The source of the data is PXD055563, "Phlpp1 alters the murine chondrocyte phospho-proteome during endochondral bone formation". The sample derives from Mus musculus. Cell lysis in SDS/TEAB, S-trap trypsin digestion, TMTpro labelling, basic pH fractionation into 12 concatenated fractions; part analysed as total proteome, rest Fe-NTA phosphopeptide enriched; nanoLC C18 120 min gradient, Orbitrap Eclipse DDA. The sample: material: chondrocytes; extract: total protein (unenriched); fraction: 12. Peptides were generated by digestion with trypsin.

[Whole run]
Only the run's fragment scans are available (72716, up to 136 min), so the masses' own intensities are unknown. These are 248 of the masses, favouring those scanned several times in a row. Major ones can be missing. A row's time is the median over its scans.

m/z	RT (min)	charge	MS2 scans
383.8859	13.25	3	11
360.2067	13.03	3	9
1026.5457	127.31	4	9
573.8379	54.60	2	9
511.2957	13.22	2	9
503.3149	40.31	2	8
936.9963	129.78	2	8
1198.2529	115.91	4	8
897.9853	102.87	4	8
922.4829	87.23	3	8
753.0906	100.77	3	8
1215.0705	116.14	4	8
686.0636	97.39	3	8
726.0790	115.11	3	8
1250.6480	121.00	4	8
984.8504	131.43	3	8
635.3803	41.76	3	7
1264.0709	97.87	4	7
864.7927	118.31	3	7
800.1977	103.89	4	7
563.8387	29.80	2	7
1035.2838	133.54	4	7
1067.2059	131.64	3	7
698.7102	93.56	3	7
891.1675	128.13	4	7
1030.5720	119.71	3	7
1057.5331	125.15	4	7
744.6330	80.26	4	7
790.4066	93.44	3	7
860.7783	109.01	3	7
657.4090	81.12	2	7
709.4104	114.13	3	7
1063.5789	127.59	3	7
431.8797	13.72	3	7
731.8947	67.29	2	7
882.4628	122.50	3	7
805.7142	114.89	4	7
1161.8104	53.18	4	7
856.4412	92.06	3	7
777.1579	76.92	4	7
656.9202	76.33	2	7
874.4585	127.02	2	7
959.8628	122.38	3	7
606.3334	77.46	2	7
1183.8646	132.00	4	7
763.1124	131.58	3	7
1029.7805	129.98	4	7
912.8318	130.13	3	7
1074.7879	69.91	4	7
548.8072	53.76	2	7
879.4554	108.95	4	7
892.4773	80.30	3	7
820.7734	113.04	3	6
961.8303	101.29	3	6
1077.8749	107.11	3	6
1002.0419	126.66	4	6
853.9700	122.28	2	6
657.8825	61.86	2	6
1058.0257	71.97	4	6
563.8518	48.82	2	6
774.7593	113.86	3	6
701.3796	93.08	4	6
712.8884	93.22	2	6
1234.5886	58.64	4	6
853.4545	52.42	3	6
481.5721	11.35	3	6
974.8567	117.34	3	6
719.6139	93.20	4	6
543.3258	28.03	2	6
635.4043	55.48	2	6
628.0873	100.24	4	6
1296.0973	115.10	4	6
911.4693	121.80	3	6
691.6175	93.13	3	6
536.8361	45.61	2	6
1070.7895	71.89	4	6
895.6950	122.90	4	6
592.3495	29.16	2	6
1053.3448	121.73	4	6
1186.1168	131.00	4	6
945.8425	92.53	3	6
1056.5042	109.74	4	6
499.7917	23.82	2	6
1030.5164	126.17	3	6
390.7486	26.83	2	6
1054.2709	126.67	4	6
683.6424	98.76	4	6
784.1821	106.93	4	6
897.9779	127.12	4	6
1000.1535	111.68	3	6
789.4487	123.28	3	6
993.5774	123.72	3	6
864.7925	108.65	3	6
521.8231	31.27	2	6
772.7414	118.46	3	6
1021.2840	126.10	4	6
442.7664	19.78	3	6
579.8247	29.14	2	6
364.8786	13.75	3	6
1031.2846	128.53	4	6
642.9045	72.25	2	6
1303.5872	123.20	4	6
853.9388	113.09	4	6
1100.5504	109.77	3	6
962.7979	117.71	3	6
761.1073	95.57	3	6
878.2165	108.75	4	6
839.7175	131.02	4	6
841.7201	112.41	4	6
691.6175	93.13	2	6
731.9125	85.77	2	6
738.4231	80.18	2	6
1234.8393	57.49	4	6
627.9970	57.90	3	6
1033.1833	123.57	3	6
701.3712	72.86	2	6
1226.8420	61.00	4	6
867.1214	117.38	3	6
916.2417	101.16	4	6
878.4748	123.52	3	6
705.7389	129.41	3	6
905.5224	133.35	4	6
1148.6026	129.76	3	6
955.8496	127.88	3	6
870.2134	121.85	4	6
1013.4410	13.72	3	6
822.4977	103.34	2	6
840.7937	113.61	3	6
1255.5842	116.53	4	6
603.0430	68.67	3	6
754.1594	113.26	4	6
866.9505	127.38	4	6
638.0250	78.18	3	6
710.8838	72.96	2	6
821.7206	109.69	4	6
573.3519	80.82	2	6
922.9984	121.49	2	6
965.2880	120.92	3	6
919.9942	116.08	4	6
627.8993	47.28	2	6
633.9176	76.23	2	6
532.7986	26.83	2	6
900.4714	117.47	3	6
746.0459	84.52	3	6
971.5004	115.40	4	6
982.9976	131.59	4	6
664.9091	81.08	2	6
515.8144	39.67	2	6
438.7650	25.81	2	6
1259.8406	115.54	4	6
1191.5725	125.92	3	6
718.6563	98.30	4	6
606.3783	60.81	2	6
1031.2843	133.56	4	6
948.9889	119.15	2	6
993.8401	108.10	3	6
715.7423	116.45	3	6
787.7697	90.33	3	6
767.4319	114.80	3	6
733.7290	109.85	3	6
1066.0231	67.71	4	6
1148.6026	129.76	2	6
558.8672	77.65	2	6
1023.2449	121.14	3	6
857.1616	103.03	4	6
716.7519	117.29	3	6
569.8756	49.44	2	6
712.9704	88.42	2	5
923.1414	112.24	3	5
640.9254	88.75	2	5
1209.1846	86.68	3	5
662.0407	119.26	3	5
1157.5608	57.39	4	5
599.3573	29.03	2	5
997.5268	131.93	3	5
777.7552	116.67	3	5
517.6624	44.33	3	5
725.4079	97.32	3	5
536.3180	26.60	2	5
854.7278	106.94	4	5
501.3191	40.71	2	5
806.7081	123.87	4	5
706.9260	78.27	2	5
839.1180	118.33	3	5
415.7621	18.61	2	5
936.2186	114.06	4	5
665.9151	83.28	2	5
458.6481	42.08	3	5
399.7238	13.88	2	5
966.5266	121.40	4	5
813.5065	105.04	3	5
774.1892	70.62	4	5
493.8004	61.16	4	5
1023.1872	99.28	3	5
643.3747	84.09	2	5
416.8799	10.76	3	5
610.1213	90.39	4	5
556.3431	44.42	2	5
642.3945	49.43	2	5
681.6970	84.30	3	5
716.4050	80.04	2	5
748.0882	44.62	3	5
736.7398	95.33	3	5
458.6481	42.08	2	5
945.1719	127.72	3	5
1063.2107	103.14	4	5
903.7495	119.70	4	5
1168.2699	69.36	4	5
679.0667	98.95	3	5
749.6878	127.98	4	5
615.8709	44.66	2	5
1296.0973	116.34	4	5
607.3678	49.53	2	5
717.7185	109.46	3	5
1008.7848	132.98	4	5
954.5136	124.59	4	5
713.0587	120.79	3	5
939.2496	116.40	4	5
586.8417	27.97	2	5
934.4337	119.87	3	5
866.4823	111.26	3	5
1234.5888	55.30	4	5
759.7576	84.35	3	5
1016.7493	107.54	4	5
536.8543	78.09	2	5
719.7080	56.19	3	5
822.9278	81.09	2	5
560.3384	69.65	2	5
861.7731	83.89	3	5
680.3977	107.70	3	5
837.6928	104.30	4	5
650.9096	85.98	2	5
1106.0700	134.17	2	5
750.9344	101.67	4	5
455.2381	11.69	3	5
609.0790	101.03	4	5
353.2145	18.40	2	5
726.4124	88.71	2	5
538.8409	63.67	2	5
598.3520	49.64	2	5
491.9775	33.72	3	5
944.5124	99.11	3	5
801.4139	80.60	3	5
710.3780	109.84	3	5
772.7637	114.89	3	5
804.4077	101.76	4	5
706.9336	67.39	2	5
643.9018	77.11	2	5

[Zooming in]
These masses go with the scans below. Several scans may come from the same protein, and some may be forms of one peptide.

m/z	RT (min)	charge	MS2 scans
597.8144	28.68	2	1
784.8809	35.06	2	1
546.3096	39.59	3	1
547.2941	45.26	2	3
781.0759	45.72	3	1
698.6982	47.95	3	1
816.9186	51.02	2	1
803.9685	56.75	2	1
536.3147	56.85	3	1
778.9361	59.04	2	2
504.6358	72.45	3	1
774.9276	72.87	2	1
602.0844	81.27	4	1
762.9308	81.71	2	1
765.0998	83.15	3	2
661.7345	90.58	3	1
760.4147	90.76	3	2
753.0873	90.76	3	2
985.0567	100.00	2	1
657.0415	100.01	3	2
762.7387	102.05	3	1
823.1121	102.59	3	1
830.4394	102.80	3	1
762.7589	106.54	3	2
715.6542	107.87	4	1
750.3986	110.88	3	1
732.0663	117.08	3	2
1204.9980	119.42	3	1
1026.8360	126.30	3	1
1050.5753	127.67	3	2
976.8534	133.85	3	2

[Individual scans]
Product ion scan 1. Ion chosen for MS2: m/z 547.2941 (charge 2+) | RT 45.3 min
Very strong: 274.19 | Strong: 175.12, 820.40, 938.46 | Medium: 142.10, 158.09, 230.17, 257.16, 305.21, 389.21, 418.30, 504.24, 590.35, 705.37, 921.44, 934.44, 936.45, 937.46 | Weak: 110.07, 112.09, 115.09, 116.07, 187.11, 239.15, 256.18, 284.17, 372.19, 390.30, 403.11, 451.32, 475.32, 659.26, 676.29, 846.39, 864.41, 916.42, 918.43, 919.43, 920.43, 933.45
Candidate peptides:
1) (+304.21)-LGDDDVR (99%)
Peak assignments: y2 at 274.19, y1 at 175.12, b5 at 820.40, y3 at 389.21, y4 at 504.24, y2-NH3 at 257.16, b1 at 418.30, b4 at 705.37, y1-NH3 at 158.09, whole tag at 305.21, b3 at 590.35, a1 at 390.30, GDDD internal at 403.11, y6 at 676.29, b2 at 475.32, y6-NH3 at 659.26, y3-NH3 at 372.19, y2-H2O at 256.18, immonium R-NH3 at 112.09

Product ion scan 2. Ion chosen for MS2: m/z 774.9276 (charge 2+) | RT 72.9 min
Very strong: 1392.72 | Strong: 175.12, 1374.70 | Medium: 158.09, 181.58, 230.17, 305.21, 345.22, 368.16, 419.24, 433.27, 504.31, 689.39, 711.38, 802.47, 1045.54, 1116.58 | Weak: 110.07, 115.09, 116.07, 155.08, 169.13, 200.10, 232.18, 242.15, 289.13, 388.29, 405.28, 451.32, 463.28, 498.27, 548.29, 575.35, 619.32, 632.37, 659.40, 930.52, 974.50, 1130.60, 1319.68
Candidate peptides:
1) (+304.21)-QAAGGLQAELMR (99%)
Peak assignments: y1 at 175.12, b5 at 689.39, whole tag at 305.21, b1 at 433.27, y11 at 1116.58, y3 at 419.24, b6 at 802.47, b2 at 504.31, y10 at 1045.54, y1-NH3 at 158.09, y9 at 974.50, y2-NH3 at 289.13, y5 at 619.32, b4 at 632.37, b7 at 930.52, b3 at 575.35, a1 at 405.28, b9 at 1130.60, y4 at 548.29, AAG internal at 200.10

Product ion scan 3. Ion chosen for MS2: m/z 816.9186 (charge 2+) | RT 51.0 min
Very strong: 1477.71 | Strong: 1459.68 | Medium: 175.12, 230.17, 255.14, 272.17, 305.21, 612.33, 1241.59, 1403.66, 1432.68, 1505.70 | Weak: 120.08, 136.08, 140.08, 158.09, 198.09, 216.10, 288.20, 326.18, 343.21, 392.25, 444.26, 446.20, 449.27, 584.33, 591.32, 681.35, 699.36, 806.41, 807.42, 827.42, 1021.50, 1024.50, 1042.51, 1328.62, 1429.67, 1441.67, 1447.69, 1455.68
Candidate peptides:
1) (+304.21)-SGYSQSQFTAPR (99%)
Peak assignments: y2-NH3 at 255.14, y2 at 272.17, y1 at 175.12, b3 at 612.33, whole tag at 305.21, y11 at 1241.59, b1 at 392.25, b4 at 699.36, y3 at 343.21, b2 at 449.27, b5 at 827.42, y5 at 591.32, y9 at 1021.50, a3 at 584.33, immonium Y at 136.08, y4 at 444.26, b7 at 1042.51, y3-NH3 at 326.18, y1-NH3 at 158.09, b4-H2O at 681.35, immonium F at 120.08, y7 at 806.41, b7-H2O at 1024.50

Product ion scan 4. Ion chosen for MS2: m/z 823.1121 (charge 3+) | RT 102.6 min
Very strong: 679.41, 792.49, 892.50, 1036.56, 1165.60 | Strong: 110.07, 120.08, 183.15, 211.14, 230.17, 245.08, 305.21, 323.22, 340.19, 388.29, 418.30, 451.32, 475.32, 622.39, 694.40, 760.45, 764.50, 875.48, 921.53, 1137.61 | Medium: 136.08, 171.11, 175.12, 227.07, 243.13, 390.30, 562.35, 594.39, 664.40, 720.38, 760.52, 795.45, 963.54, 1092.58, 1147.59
Candidate peptides:
1) (+304.21)-LGFGLEDEPLEAPTK(+304.21)EN (99%)
Peak assignments: b4 at 679.41, b8 at 1165.60, y5 at 892.50, b7 at 1036.56, b5 at 792.49, PL-CO internal at 183.15, b1 at 418.30, b3 at 622.39, whole tag at 305.21, EPL internal at 340.19, b6 at 921.53, PL internal at 211.14, b2 at 475.32, PTK(+304.21)E internal at 760.45, y3 at 694.40, y2-NH3 at 245.08, a8 at 1137.61, y5-NH3 at 875.48, a5 at 764.50, immonium F at 120.08, a1 at 390.30, a3 at 594.39, y6 at 963.54, y4 at 795.45, LE internal at 243.13, K(+304.21)E internal at 562.35, b8-H2O at 1147.59, GL internal at 171.11, y7 at 1092.58

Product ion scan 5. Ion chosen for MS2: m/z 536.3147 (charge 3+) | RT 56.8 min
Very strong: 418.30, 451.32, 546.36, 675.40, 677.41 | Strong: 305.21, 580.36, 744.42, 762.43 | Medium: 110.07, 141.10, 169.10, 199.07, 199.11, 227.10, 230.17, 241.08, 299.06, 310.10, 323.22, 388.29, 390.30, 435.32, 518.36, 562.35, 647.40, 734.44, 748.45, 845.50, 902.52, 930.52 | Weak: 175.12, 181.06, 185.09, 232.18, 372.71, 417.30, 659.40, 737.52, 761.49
Candidate peptides:
1) (+304.21)-LQESPAPEK(+304.21) (99%)
Peak assignments: y3 at 677.41, b1 at 418.30, y1 at 451.32, b3 at 675.40, b2 at 546.36, y2 at 580.36, b4 at 762.43, b4-H2O at 744.42, whole tag at 305.21, a1 at 390.30, PE-CO internal at 199.11, a3 at 647.40, a4 at 734.44, PA-CO internal at 141.10, y4 at 748.45, y2-H2O at 562.35, PE internal at 227.10, b6 at 930.52, PA internal at 169.10, a2 at 518.36, a6 at 902.52, y5 at 845.50, y3-H2O at 659.40, SP internal at 185.09

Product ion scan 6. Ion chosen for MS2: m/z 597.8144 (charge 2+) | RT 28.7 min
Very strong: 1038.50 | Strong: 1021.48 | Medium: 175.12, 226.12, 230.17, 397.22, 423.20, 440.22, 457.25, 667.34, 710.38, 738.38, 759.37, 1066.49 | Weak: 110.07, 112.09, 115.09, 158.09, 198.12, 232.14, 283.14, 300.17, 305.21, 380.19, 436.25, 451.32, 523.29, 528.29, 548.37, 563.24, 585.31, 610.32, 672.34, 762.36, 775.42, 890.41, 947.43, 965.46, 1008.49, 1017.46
Candidate peptides:
1) (+304.21)-MSSGAPQGR (99%)
Peak assignments: y4-NH3 at 440.22, GAP internal at 226.12, b5 at 738.38, y4 at 457.25, y1 at 175.12, b4 at 667.34, y8 at 759.37, a5 at 710.38, PQG internal at 283.14, b1 at 436.25, whole tag at 305.21, y7 at 672.34, y6 at 585.31, y1-NH3 at 158.09, y2 at 232.14, y5 at 528.29, immonium R-NH3 at 112.09, b2 at 523.29, y8(2+) at 380.19, b3 at 610.32

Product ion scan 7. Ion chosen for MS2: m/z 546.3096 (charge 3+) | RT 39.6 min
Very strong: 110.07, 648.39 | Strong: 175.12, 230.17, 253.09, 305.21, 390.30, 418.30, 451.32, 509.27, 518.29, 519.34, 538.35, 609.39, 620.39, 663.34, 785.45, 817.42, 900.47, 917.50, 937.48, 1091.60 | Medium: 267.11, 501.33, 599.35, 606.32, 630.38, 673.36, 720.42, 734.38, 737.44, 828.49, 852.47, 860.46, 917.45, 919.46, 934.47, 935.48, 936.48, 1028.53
Candidate peptides:
1) (+304.21)-LTEHDQASK(+304.21) (99%)
Peak assignments: immonium H at 110.07, b3 at 648.39, b1 at 418.30, b5 at 900.47, b2 at 519.34, whole tag at 305.21, y2 at 538.35, y1 at 451.32, b4 at 785.45, y3 at 609.39, a3 at 620.39, HD internal at 253.09, a1 at 390.30, b3-H2O at 630.38, y4-NH3 at 720.42, b2-H2O at 501.33, b6 at 1028.53, y4 at 737.44, EH internal at 267.11, y5 at 852.47

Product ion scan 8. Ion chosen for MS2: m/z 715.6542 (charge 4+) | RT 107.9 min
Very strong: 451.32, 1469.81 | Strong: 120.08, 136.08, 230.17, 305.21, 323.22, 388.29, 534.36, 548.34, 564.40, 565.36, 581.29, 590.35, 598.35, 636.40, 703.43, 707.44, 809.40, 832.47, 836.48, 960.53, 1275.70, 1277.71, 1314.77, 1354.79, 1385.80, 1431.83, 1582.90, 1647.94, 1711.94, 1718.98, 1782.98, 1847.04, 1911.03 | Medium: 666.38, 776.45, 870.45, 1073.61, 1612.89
Candidate peptides:
1) (+304.21)-M(+15.99)EIDLK(+304.21)DLEAQIEAANK(+304.21) (99%)
Peak assignments: y1 at 451.32, b7 at 1469.81, y2 at 565.36, whole tag at 305.21, b11 at 1911.03, b9 at 1711.94, b6 at 1354.79, y3 at 636.40, b10 at 1782.98, y9 at 1277.71, y2-NH3 at 548.34, y4 at 707.44, b4 at 809.40, b2 at 581.29, b10-CH4SO at 1718.98, b8 at 1582.90, b9-CH4SO at 1647.94, b11-CH4SO at 1847.04, y5 at 836.48, a3 at 666.38, DLK(+304.21)D internal at 776.45

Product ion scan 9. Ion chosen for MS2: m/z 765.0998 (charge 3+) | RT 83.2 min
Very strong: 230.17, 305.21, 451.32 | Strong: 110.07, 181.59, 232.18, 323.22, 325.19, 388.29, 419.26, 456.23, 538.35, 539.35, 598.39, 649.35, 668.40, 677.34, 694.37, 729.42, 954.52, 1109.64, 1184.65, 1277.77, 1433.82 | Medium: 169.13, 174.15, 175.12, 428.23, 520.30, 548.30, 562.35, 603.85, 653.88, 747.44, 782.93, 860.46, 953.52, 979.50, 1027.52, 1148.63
Candidate peptides:
1) (+304.21)-NEEK(+304.21)PVQMMFK(+304.21) (99%)
Peak assignments: y1 at 451.32, whole tag at 305.21, a3 at 649.35, b7 at 1433.82, y2 at 598.39, y3 at 729.42, b3 at 677.34, b4 at 1109.64, y7 at 1184.65, b1 at 419.26, PVQ internal at 325.19, PVQM internal at 456.23, y4 at 860.46, b2 at 548.30, a2 at 520.30, b8(2+) at 782.93, b5(2+) at 603.85, EK(+304.21) internal at 562.35

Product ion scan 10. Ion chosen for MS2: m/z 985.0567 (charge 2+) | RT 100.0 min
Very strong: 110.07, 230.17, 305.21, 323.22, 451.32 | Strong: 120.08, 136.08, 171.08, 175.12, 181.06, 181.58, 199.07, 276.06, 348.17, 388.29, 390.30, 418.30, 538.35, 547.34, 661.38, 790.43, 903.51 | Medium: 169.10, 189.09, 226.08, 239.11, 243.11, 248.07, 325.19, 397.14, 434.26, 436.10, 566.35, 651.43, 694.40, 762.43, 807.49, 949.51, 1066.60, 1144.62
Candidate peptides:
1) (+304.21)-LENELSTALQDK(+304.21) (99%)
Peak assignments: y1 at 451.32, whole tag at 305.21, b1 at 418.30, b4 at 790.43, b5 at 903.51, a1 at 390.30, b2 at 547.34, b3 at 661.38, y2 at 566.35, y7 at 1066.60, a4 at 762.43, y3 at 694.40, b8-H2O at 1144.62, y4 at 807.49

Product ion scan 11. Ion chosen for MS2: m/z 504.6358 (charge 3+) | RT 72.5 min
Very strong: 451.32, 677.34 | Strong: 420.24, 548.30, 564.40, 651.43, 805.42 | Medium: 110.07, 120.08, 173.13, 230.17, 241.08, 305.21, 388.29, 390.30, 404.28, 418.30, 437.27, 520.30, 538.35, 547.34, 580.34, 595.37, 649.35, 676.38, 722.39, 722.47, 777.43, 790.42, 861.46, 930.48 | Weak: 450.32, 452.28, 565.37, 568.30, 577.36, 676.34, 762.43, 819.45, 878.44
Candidate peptides:
1) (+304.21)-DQELASLK(+304.21) (99%)
Peak assignments: b3 at 677.34, y1 at 451.32, b2 at 548.30, y3 at 651.43, b1 at 420.24, y2 at 564.40, a3 at 649.35, whole tag at 305.21, b4 at 790.42, y4 at 722.47, b6-H2O at 930.48, b5 at 861.46, a2 at 520.30, a4 at 762.43

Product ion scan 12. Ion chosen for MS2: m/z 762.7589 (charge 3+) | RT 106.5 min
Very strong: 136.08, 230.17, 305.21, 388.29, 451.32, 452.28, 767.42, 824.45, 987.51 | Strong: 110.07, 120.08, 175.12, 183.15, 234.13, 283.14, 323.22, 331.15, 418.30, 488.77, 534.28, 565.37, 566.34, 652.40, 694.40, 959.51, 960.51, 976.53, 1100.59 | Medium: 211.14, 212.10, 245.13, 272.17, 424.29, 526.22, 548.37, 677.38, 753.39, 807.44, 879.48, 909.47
Candidate peptides:
1) (+304.21)-FLSN(+0.98)GYIPIPGQQDK(+304.21) (99%)
Peak assignments: y1 at 451.32, b6 at 987.51, b1 at 452.28, immonium Y at 136.08, whole tag at 305.21, b5 at 824.45, b4 at 767.42, immonium F at 120.08, y2 at 566.34, y6 at 976.53, b3 at 652.40, b7 at 1100.59, y3 at 694.40, b2 at 565.37, PGQ internal at 283.14, y6-NH3 isotope at 960.51, y6-NH3 at 959.51, y6(2+) at 488.77, IP-CO internal at 183.15, y5 at 879.48, IP internal at 211.14, PGQQD internal at 526.22, y3-NH3 at 677.38, a1 at 424.29, y14-NH3(2+) at 909.47

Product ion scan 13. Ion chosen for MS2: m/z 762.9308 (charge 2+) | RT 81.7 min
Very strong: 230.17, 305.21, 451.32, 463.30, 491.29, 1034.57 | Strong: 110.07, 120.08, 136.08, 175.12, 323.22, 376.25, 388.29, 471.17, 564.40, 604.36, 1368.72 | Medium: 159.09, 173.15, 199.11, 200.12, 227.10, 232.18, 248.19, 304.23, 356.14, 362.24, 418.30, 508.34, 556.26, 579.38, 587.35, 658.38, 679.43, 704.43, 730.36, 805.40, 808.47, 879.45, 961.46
Candidate peptides:
1) (+304.21)-WPEEDLK(+304.21) (99%)
Peak assignments: whole tag at 305.21, a1 at 463.30, y1 at 451.32, b1 at 491.29, y6 at 1034.57, y2 at 564.40, PEED internal at 471.17, b5 at 961.46, immonium W at 159.09, y3 at 679.43, y4 at 808.47, PEE internal at 356.14

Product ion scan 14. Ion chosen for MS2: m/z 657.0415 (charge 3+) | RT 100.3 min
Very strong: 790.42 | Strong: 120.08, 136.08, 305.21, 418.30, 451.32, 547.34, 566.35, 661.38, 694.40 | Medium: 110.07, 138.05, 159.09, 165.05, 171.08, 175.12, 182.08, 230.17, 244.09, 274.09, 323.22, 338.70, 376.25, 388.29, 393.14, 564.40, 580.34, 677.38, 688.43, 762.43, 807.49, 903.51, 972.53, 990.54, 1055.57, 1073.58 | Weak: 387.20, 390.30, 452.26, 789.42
The same neutral mass as scan 10, in a different charge state and at about the same time. Recurring here: scan 10's b2, b3, b4, b5, y1, y2, y3 and y4.
Candidate peptides:
1) (+304.21)-LENELSTALQDK(+304.21) (99%)
Peak assignments: b4 at 790.42, y1 at 451.32, y2 at 566.35, b3 at 661.38, b2 at 547.34, y3 at 694.40, b1 at 418.30, whole tag at 305.21, b5 at 903.51, b6-H2O at 972.53, y4 at 807.49, y3-NH3 at 677.38, a4 at 762.43, b7-H2O at 1073.58, EN internal at 244.09, y3-H2O(2+) at 338.70, b6 at 990.54, a1 at 390.30

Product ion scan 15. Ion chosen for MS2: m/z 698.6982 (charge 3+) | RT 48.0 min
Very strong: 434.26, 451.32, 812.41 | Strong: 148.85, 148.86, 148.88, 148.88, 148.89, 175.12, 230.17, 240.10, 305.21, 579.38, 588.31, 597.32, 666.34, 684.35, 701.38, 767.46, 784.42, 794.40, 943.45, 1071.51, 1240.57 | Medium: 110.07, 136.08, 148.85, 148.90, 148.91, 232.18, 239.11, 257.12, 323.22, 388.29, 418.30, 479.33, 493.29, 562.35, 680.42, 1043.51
Candidate peptides:
1) (+304.21)-EYSQMQQQSTQK(+304.21) (99%)
Peak assignments: b4 at 812.41, y1 at 451.32, b1 at 434.26, b2 at 597.32, whole tag at 305.21, b5 at 943.45, b3 at 684.35, y4 at 767.46, a4 at 784.42, y2 at 579.38, b4-H2O at 794.40, b6 at 1071.51, b3-H2O at 666.34, y3 at 680.42, y2-NH3 at 562.35, immonium Y at 136.08, QQ internal at 257.12, a6 at 1043.51

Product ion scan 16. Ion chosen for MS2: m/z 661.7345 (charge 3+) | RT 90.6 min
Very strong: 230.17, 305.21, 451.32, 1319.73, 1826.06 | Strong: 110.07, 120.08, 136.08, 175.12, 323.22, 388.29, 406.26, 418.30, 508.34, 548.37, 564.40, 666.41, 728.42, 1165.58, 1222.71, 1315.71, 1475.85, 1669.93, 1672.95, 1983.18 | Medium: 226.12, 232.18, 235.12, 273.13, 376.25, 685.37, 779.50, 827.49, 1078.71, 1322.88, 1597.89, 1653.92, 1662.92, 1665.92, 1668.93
Candidate peptides:
1) (+304.21)-TFLLLRPQSN(+0.98)GK(+304.21) (70%)
Peak assignments: y1 at 451.32, whole tag at 305.21, y2 at 508.34, immonium F at 120.08, b10 at 1475.85, b1 at 406.26, precursor at 1983.18, b3 at 666.41, b4 at 779.50

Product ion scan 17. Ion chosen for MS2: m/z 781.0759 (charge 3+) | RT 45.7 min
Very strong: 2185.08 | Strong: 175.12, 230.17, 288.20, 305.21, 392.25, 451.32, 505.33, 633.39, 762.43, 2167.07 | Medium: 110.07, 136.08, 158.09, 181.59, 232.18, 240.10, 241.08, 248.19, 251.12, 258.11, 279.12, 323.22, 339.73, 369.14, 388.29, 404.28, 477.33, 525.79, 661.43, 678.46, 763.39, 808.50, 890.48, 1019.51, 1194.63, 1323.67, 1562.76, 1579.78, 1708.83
Candidate peptides:
1) (+304.21)-SLQEQQEEEEEARK(+304.21) (99%)
Peak assignments: whole tag at 305.21, y1 at 451.32, b3 at 633.39, b1 at 392.25, b4 at 762.43, b2 at 505.33, y11 at 1708.83, y3 at 678.46, y3-NH3 at 661.43, y7 at 1194.63, b5 at 890.48, y8 at 1323.67, y3(2+) at 339.73, a2 at 477.33, y10-NH3 at 1562.76, y10 at 1579.78

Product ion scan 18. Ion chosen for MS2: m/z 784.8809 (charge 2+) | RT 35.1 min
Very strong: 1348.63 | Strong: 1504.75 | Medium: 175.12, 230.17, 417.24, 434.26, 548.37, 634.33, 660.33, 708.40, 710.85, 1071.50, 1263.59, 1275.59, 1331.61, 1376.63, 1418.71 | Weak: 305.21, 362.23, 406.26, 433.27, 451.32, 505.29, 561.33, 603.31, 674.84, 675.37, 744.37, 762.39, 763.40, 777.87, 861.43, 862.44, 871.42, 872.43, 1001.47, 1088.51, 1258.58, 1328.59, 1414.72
Candidate peptides:
1) (+304.21)-EAEQM(+15.99)GGELER (99%)
Peak assignments: y1 at 175.12, y10-CH4SO at 1071.50, b1 at 434.26, b3 at 634.33, y6 at 660.33, y3 at 417.24, b10-H2O at 1376.63, whole tag at 305.21, b2 at 505.29, b8-CH4SO at 1088.51, y8-CH4SO at 871.42, y5 at 603.31, b4 at 762.39, a1 at 406.26
Apparently also in the isolation window: (+304.21)-GAQNADC(+57.02)PK(+304.21), 2+, precursor 784.92. Ions: b2 at 433.27, y1 at 451.32, y2 at 548.37, b3 at 561.33, b4 at 675.37, y3 at 708.40, b6 at 861.43

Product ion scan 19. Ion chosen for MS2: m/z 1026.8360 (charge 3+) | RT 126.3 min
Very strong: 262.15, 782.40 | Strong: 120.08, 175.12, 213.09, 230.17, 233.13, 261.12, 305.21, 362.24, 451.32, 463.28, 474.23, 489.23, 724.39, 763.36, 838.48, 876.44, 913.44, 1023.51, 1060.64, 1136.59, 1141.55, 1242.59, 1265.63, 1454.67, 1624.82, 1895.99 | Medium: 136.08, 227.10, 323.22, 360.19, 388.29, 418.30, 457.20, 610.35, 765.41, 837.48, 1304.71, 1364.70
Candidate peptides:
1) (+304.21)-GTFGDMLDTPDPYVELFISTTPDSR (99%)
Peak assignments: b5 at 782.40, y2 at 262.15, b8 at 1141.55, b6 at 913.44, y7 at 763.36, PY-CO internal at 233.13, PY internal at 261.12, y9 at 1023.51, y11 at 1265.63, b9 at 1242.59, whole tag at 305.21, y14 at 1624.82, y8 at 876.44, PD internal at 213.09, immonium F at 120.08, y1 at 175.12, y10 at 1136.59, b1 at 362.24, b2 at 463.28, b11 at 1454.67, PYVE internal at 489.23, y4 at 474.23, immonium Y at 136.08, PYV internal at 360.19, y4-NH3 at 457.20, y12 at 1364.70, b3 at 610.35

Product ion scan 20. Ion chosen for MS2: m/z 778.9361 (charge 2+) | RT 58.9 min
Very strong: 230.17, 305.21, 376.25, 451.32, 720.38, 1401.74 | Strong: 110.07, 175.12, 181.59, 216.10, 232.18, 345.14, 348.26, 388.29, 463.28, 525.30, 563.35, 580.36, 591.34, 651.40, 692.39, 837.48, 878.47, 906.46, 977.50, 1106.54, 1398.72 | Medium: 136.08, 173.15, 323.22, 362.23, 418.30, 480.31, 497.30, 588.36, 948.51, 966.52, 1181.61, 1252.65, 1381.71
Candidate peptides:
1) (+304.21)-ASQEWAEK(+304.21) (90%)
Peak assignments: b4 at 720.38, whole tag at 305.21, b1 at 376.25, y1 at 451.32, y3 at 651.40, b5 at 906.46, b3 at 591.34, b6 at 977.50, a1 at 348.26, y2 at 580.36, y4 at 837.48, a5 at 878.47, b2 at 463.28, a4 at 692.39, a3 at 563.35, b7 at 1106.54, SQ internal at 216.10, SQE internal at 345.14, y7 at 1181.61, y5 at 966.52, y5-H2O at 948.51

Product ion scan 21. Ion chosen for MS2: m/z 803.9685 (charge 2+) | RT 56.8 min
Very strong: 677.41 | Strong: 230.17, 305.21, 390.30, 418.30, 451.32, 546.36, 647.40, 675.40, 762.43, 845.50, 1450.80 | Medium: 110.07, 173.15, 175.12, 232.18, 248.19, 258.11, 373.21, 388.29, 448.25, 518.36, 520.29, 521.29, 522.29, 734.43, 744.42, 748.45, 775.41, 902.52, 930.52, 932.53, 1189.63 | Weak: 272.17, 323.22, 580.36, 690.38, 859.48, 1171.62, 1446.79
Same neutral mass as scan 5, at another charge and at about the same time. Shared peaks include that scan's b3, b4, b6, y1, y2, y3, y4 and y5.
Candidate peptides:
1) (+304.21)-LQESPAPEK(+304.21) (99%)
Peak assignments: y3 at 677.41, b1 at 418.30, whole tag at 305.21, b3 at 675.40, y1 at 451.32, b4 at 762.43, a1 at 390.30, b2 at 546.36, y5 at 845.50, a3 at 647.40, b6 at 930.52, y6 at 932.53, a4 at 734.43, a6 at 902.52, y4 at 748.45, a2 at 518.36, b4-H2O at 744.42, y8 at 1189.63, QE internal at 258.11, y2 at 580.36, y8-H2O at 1171.62, b5 at 859.48

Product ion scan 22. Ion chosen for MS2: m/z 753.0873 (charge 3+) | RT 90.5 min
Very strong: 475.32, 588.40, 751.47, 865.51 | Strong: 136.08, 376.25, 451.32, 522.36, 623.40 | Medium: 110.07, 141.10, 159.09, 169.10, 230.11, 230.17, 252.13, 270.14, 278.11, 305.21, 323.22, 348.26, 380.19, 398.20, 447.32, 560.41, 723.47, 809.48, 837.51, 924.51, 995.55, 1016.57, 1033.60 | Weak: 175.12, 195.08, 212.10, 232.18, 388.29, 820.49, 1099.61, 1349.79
Candidate peptides:
1) (+304.21)-AVIYNPATQADWTAK(+304.21) (99%)
Peak assignments: b5 at 865.51, b3 at 588.40, b2 at 475.32, b4 at 751.47, y1 at 451.32, y2 at 522.36, y3 at 623.40, b1 at 376.25, immonium Y at 136.08, PAT-H2O internal at 252.13, immonium W at 159.09, y5 at 924.51, y4 at 809.48, YN internal at 278.11, whole tag at 305.21, a5 at 837.51, PA internal at 169.10, TQ internal at 230.11, y6 at 995.55, a4 at 723.47, a2 at 447.32, b7 at 1033.60, PAT internal at 270.14, b7-NH3 at 1016.57, PATQ internal at 398.20, a3 at 560.41, a1 at 348.26, PA-CO internal at 141.10, NP internal at 212.10

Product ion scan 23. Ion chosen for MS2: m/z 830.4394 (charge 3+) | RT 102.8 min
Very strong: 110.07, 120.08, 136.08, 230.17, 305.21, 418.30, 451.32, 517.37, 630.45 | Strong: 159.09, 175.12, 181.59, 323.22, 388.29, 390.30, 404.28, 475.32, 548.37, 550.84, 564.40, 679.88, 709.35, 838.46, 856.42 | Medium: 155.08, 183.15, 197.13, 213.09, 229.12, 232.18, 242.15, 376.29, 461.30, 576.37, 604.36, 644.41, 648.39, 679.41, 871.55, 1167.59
Candidate peptides:
1) (+304.21)-GLESIRVTGPGGSPC(+57.02)LGSERR (30%)
2) (+304.21)-LGFGLEDEPLEAPTK(+304.21)EN with a sodium ion in place of a proton (+21.982 Da); the site is not settled (10%)
More than one sequence is compatible with the scan.
Peak assignments (first sequence): whole tag at 305.21, y1 at 175.12, b2 at 475.32, a3 at 576.37, b3 at 604.36

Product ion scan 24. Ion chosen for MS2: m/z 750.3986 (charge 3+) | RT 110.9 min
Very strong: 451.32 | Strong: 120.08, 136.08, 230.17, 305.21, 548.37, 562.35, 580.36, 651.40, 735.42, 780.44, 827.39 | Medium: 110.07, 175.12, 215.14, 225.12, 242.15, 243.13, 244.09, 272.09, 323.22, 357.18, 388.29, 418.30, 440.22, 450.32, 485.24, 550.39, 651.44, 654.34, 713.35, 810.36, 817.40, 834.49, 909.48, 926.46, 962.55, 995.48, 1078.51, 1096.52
Candidate peptides:
1) LQNELDNVSTLLEEAEK(+304.21) (99%)
Peak assignments: y1 at 451.32, y2 at 580.36, y3 at 651.40, whole tag at 305.21, y4 at 780.44, b7 at 827.39, y2-H2O at 562.35, b2 at 242.15, EL internal at 243.13, y5 at 909.48, b8 at 926.46, b7-NH3 at 810.36, TL internal at 215.14, b4 at 485.24, NEL internal at 357.18, b6 at 713.35, NE internal at 244.09, b9-H2O at 995.48, b10-H2O at 1096.52, b2-NH3 at 225.12

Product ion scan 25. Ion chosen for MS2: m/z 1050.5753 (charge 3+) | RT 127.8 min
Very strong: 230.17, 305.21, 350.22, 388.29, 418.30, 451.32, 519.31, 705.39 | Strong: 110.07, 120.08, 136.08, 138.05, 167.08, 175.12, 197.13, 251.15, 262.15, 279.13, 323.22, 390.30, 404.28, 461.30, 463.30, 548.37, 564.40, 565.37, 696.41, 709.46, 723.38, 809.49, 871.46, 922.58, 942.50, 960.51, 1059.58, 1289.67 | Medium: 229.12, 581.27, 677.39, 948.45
Candidate peptides:
1) (+304.21)-LGSPDDGNSALLSLPGYRPTTRSSARR picked at isotope +1 (60%)
Peak assignments: whole tag at 305.21, b1 at 418.30, b6-H2O at 871.46, y1 at 175.12, b18(2+) at 1059.58, immonium Y at 136.08, a1 at 390.30

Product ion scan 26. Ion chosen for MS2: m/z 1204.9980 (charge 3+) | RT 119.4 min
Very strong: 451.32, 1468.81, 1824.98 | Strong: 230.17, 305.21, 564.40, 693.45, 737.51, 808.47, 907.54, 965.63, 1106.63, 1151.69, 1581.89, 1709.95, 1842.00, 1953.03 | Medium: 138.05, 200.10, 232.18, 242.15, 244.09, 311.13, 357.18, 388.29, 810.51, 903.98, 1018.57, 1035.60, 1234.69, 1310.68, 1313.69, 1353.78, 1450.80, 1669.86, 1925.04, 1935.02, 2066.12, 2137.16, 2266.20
Candidate peptides:
1) (+304.21)-K(+304.21)LDGETTDLQDQIAELQAQVDELK(+304.21) (99%)
Peak assignments: b8 at 1468.81, b11 at 1824.98, y1 at 451.32, b3 at 965.63, b12 at 1953.03, y4 at 808.47, y2 at 564.40, b10 at 1709.95, b9 at 1581.89, y3 at 693.45, y5 at 907.54, y7 at 1106.63, b1 at 737.51, whole tag at 305.21, b5 at 1151.69, QD internal at 244.09, b13 at 2066.12, a12 at 1925.04, b8-H2O at 1450.80, b14 at 2137.16, y6 at 1035.60, y6-NH3 at 1018.57, LQ internal at 242.15, y8 at 1234.69, b15 at 2266.20, QA internal at 200.10, b12-H2O at 1935.02, DLQ internal at 357.18, b7 at 1353.78, b11-H2O(2+) at 903.98

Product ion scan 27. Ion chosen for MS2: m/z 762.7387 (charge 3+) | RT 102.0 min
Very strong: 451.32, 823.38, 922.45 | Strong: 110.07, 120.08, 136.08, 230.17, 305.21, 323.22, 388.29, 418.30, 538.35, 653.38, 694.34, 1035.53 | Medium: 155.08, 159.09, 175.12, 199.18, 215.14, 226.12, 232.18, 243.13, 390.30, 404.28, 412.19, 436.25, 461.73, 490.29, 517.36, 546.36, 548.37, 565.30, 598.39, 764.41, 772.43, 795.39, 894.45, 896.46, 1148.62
Candidate peptides:
1) (+304.21)-MEEEVLLLEDQN(+0.98)SK(+304.21) (99%)
Peak assignments: b4 at 823.38, b5 at 922.45, y1 at 451.32, b6 at 1035.53, whole tag at 305.21, y3 at 653.38, y2 at 538.35, b3 at 694.34, b2 at 565.30, a4 at 795.39, a5 at 894.45, b1 at 436.25, b7 at 1148.62, y4-NH3 at 764.41, y5 at 896.46, LE-CO internal at 215.14, LE internal at 243.13

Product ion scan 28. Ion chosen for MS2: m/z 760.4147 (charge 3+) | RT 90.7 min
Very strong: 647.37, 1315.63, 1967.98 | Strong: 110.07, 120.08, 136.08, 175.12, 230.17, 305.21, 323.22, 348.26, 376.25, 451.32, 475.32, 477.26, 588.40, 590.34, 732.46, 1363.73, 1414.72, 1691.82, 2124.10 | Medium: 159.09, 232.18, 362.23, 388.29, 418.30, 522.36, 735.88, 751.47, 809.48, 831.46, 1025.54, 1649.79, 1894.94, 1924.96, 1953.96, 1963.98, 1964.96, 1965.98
Against scan 22, this peptide measures about 21.98 Da heavier. The peaks in common include that scan's b1, b2, b3, b4, y1, y2 and y4.
Candidate peptides:
1) (+304.21)-AVIYNPATQADWTAK(+304.21) + a sodium ion in place of a proton (+21.982 Da) (site open) (90%)
Peak assignments: whole tag at 305.21, y1 at 451.32, b1 at 376.25, b2 at 475.32, y10 at 1414.72, b3 at 588.40, y12 at 1691.82, immonium Y at 136.08, a1 at 348.26, b4 at 751.47, y2 at 522.36, immonium W at 159.09, y4 at 809.48

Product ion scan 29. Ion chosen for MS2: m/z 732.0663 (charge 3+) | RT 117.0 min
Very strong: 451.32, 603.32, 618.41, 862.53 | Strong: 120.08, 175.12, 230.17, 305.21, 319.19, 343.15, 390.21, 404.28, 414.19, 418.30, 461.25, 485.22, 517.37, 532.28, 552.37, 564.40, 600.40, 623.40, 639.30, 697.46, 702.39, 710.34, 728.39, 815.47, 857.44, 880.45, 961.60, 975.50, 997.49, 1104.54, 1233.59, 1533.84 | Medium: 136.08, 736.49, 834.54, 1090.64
Candidate peptides:
1) (+304.21)-VLTPFVEEC(+57.02)LVAAAGGTR (99%)
Peak assignments: b3 at 618.41, b5 at 862.53, y7 at 603.32, y8 at 702.39, b1 at 404.28, b6 at 961.60, b3-H2O at 600.40, b2 at 517.37, y6 at 532.28, y10 at 975.50, y9 at 815.47, whole tag at 305.21, b4-H2O at 697.46, immonium F at 120.08, y5 at 461.25, y11 at 1104.54, y12 at 1233.59, y1 at 175.12, y4 at 390.21, a5 at 834.54, b7 at 1090.64

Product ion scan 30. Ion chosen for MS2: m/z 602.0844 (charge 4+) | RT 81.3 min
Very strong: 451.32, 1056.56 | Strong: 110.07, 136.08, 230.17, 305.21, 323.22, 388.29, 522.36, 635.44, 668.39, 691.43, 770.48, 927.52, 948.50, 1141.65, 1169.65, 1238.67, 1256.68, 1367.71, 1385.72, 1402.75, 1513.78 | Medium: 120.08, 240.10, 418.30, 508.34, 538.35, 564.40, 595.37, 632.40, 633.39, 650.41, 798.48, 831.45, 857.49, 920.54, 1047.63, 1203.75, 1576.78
Candidate peptides:
1) (+304.21)-HATALEELSEQLEQAK(+304.21) (99%)
Peak assignments: y1 at 451.32, b7 at 1056.56, b8 at 1169.65, y2 at 522.36, b9-H2O at 1238.67, b9 at 1256.68, immonium H at 110.07, b11 at 1513.78, whole tag at 305.21, b6 at 927.52, b10-H2O at 1367.71, b10 at 1385.72, a8 at 1141.65, a5 at 770.48, b5 at 798.48, y3 at 650.41, y3-NH3 at 633.39, y3-H2O at 632.40

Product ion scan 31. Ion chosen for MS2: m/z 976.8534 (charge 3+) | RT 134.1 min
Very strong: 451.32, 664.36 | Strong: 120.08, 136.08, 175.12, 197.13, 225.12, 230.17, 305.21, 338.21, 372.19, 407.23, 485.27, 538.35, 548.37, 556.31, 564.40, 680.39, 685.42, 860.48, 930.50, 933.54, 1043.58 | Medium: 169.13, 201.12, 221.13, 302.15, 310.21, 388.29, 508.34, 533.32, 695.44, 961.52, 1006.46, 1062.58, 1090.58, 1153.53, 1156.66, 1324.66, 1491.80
Candidate peptides:
1) (+304.21)-SSGQPVTFTDIFGMLIGETLIQNR (90%)
Peak assignments: b4 at 664.36, immonium F at 120.08, y8 at 930.50, b6 at 860.48, whole tag at 305.21, y1 at 175.12, y9 at 1043.58, b8-H2O at 1090.58, b10 at 1324.66, y13 at 1491.80, y10 at 1156.66, b7 at 961.52

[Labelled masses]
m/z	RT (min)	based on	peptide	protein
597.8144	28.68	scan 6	(+304.21)-MSSGAPQGR	Numa1
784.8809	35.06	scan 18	(+304.21)-EAEQM(+15.99)GGELER	Numa1
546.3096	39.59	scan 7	(+304.21)-LTEHDQASK(+304.21)	Numa1
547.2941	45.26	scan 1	(+304.21)-LGDDDVR	Caprin1
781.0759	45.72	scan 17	(+304.21)-SLQEQQEEEEEARK(+304.21)	Myh10
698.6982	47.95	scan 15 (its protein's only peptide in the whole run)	(+304.21)-EYSQMQQQSTQK(+304.21)	Phf10 (rests on one peptide)
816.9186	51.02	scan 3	(+304.21)-SGYSQSQFTAPR	Caprin1
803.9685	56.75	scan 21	(+304.21)-LQESPAPEK(+304.21)	Numa1
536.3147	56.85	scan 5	(+304.21)-LQESPAPEK(+304.21)	Numa1
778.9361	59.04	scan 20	(+304.21)-ASQEWAEK(+304.21)	Numa1
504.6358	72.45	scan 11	(+304.21)-DQELASLK(+304.21)	Numa1
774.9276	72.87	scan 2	(+304.21)-QAAGGLQAELMR	Numa1
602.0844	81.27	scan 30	(+304.21)-HATALEELSEQLEQAK(+304.21)	Myh10
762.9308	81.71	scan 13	(+304.21)-WPEEDLK(+304.21)	Mvk
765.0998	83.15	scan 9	(+304.21)-NEEK(+304.21)PVQMMFK(+304.21)	Serpinb6
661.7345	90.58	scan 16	(+304.21)-TFLLLRPQSN(+0.98)GK(+304.21) (uncertain)	Mvk, if the peptide is right
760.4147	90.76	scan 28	(+304.21)-AVIYNPATQADWTAK(+304.21) + a sodium ion in place of a proton (+21.982 Da) (site open)	Myh10
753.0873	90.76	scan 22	(+304.21)-AVIYNPATQADWTAK(+304.21)	Myh10
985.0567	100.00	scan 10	(+304.21)-LENELSTALQDK(+304.21)	Numa1
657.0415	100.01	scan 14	(+304.21)-LENELSTALQDK(+304.21)	Numa1
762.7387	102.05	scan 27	(+304.21)-MEEEVLLLEDQN(+0.98)SK(+304.21)	Myh10
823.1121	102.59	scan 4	(+304.21)-LGFGLEDEPLEAPTK(+304.21)EN	Erlin2
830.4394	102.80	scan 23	(+304.21)-GLESIRVTGPGGSPC(+57.02)LGSERR (only a guess)	-
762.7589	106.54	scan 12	(+304.21)-FLSN(+0.98)GYIPIPGQQDK(+304.21)	Myh10
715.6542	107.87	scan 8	(+304.21)-M(+15.99)EIDLK(+304.21)DLEAQIEAANK(+304.21)	Myh10
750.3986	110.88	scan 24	LQNELDNVSTLLEEAEK(+304.21)	Myh10
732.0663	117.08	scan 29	(+304.21)-VLTPFVEEC(+57.02)LVAAAGGTR	Slc25a13
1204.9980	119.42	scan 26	(+304.21)-K(+304.21)LDGETTDLQDQIAELQAQVDELK(+304.21)	Myh10
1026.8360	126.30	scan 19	(+304.21)-GTFGDMLDTPDPYVELFISTTPDSR	Pla2g4a
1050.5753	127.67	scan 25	(+304.21)-LGSPDDGNSALLSLPGYRPTTRSSARR picked at isotope +1 (uncertain)	Numa1, if the peptide is right
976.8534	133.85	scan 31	(+304.21)-SSGQPVTFTDIFGMLIGETLIQNR	Pla2g4a

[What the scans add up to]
- Scans 1 and 3: 2 peptides of Caprin-1 (Caprin1, Q60865). These scans cover residues 157-163 and 647-658 of its 707 residues.
- Scans 2, 5, 6, 7, 10, 11, 14, 18, 20 and 21: 8 peptides of Nuclear mitotic apparatus protein 1 (Numa1, E9Q7G0). These scans cover residues 349-356, 360-371, 395-403, 512-519, 960-970, 1386-1397, 1540-1548 and 1873-1881 of its 2094 residues. Scan 25 may belong here too.
- Scans 8, 12, 17, 22, 24, 26, 27, 28 and 30: 8 peptides of Myosin-10 (Myh10, Q61879). These scans cover residues 19-33, 309-323, 983-996, 1059-1082, 1201-1216, 1285-1301, 1347-1360 and 1622-1638 of its 1976 residues.
- Scans 19 and 31: 2 peptides of Cytosolic phospholipase A2 (Pla2g4a, P47713). These scans cover residues 33-57 and 284-307 of its 748 residues.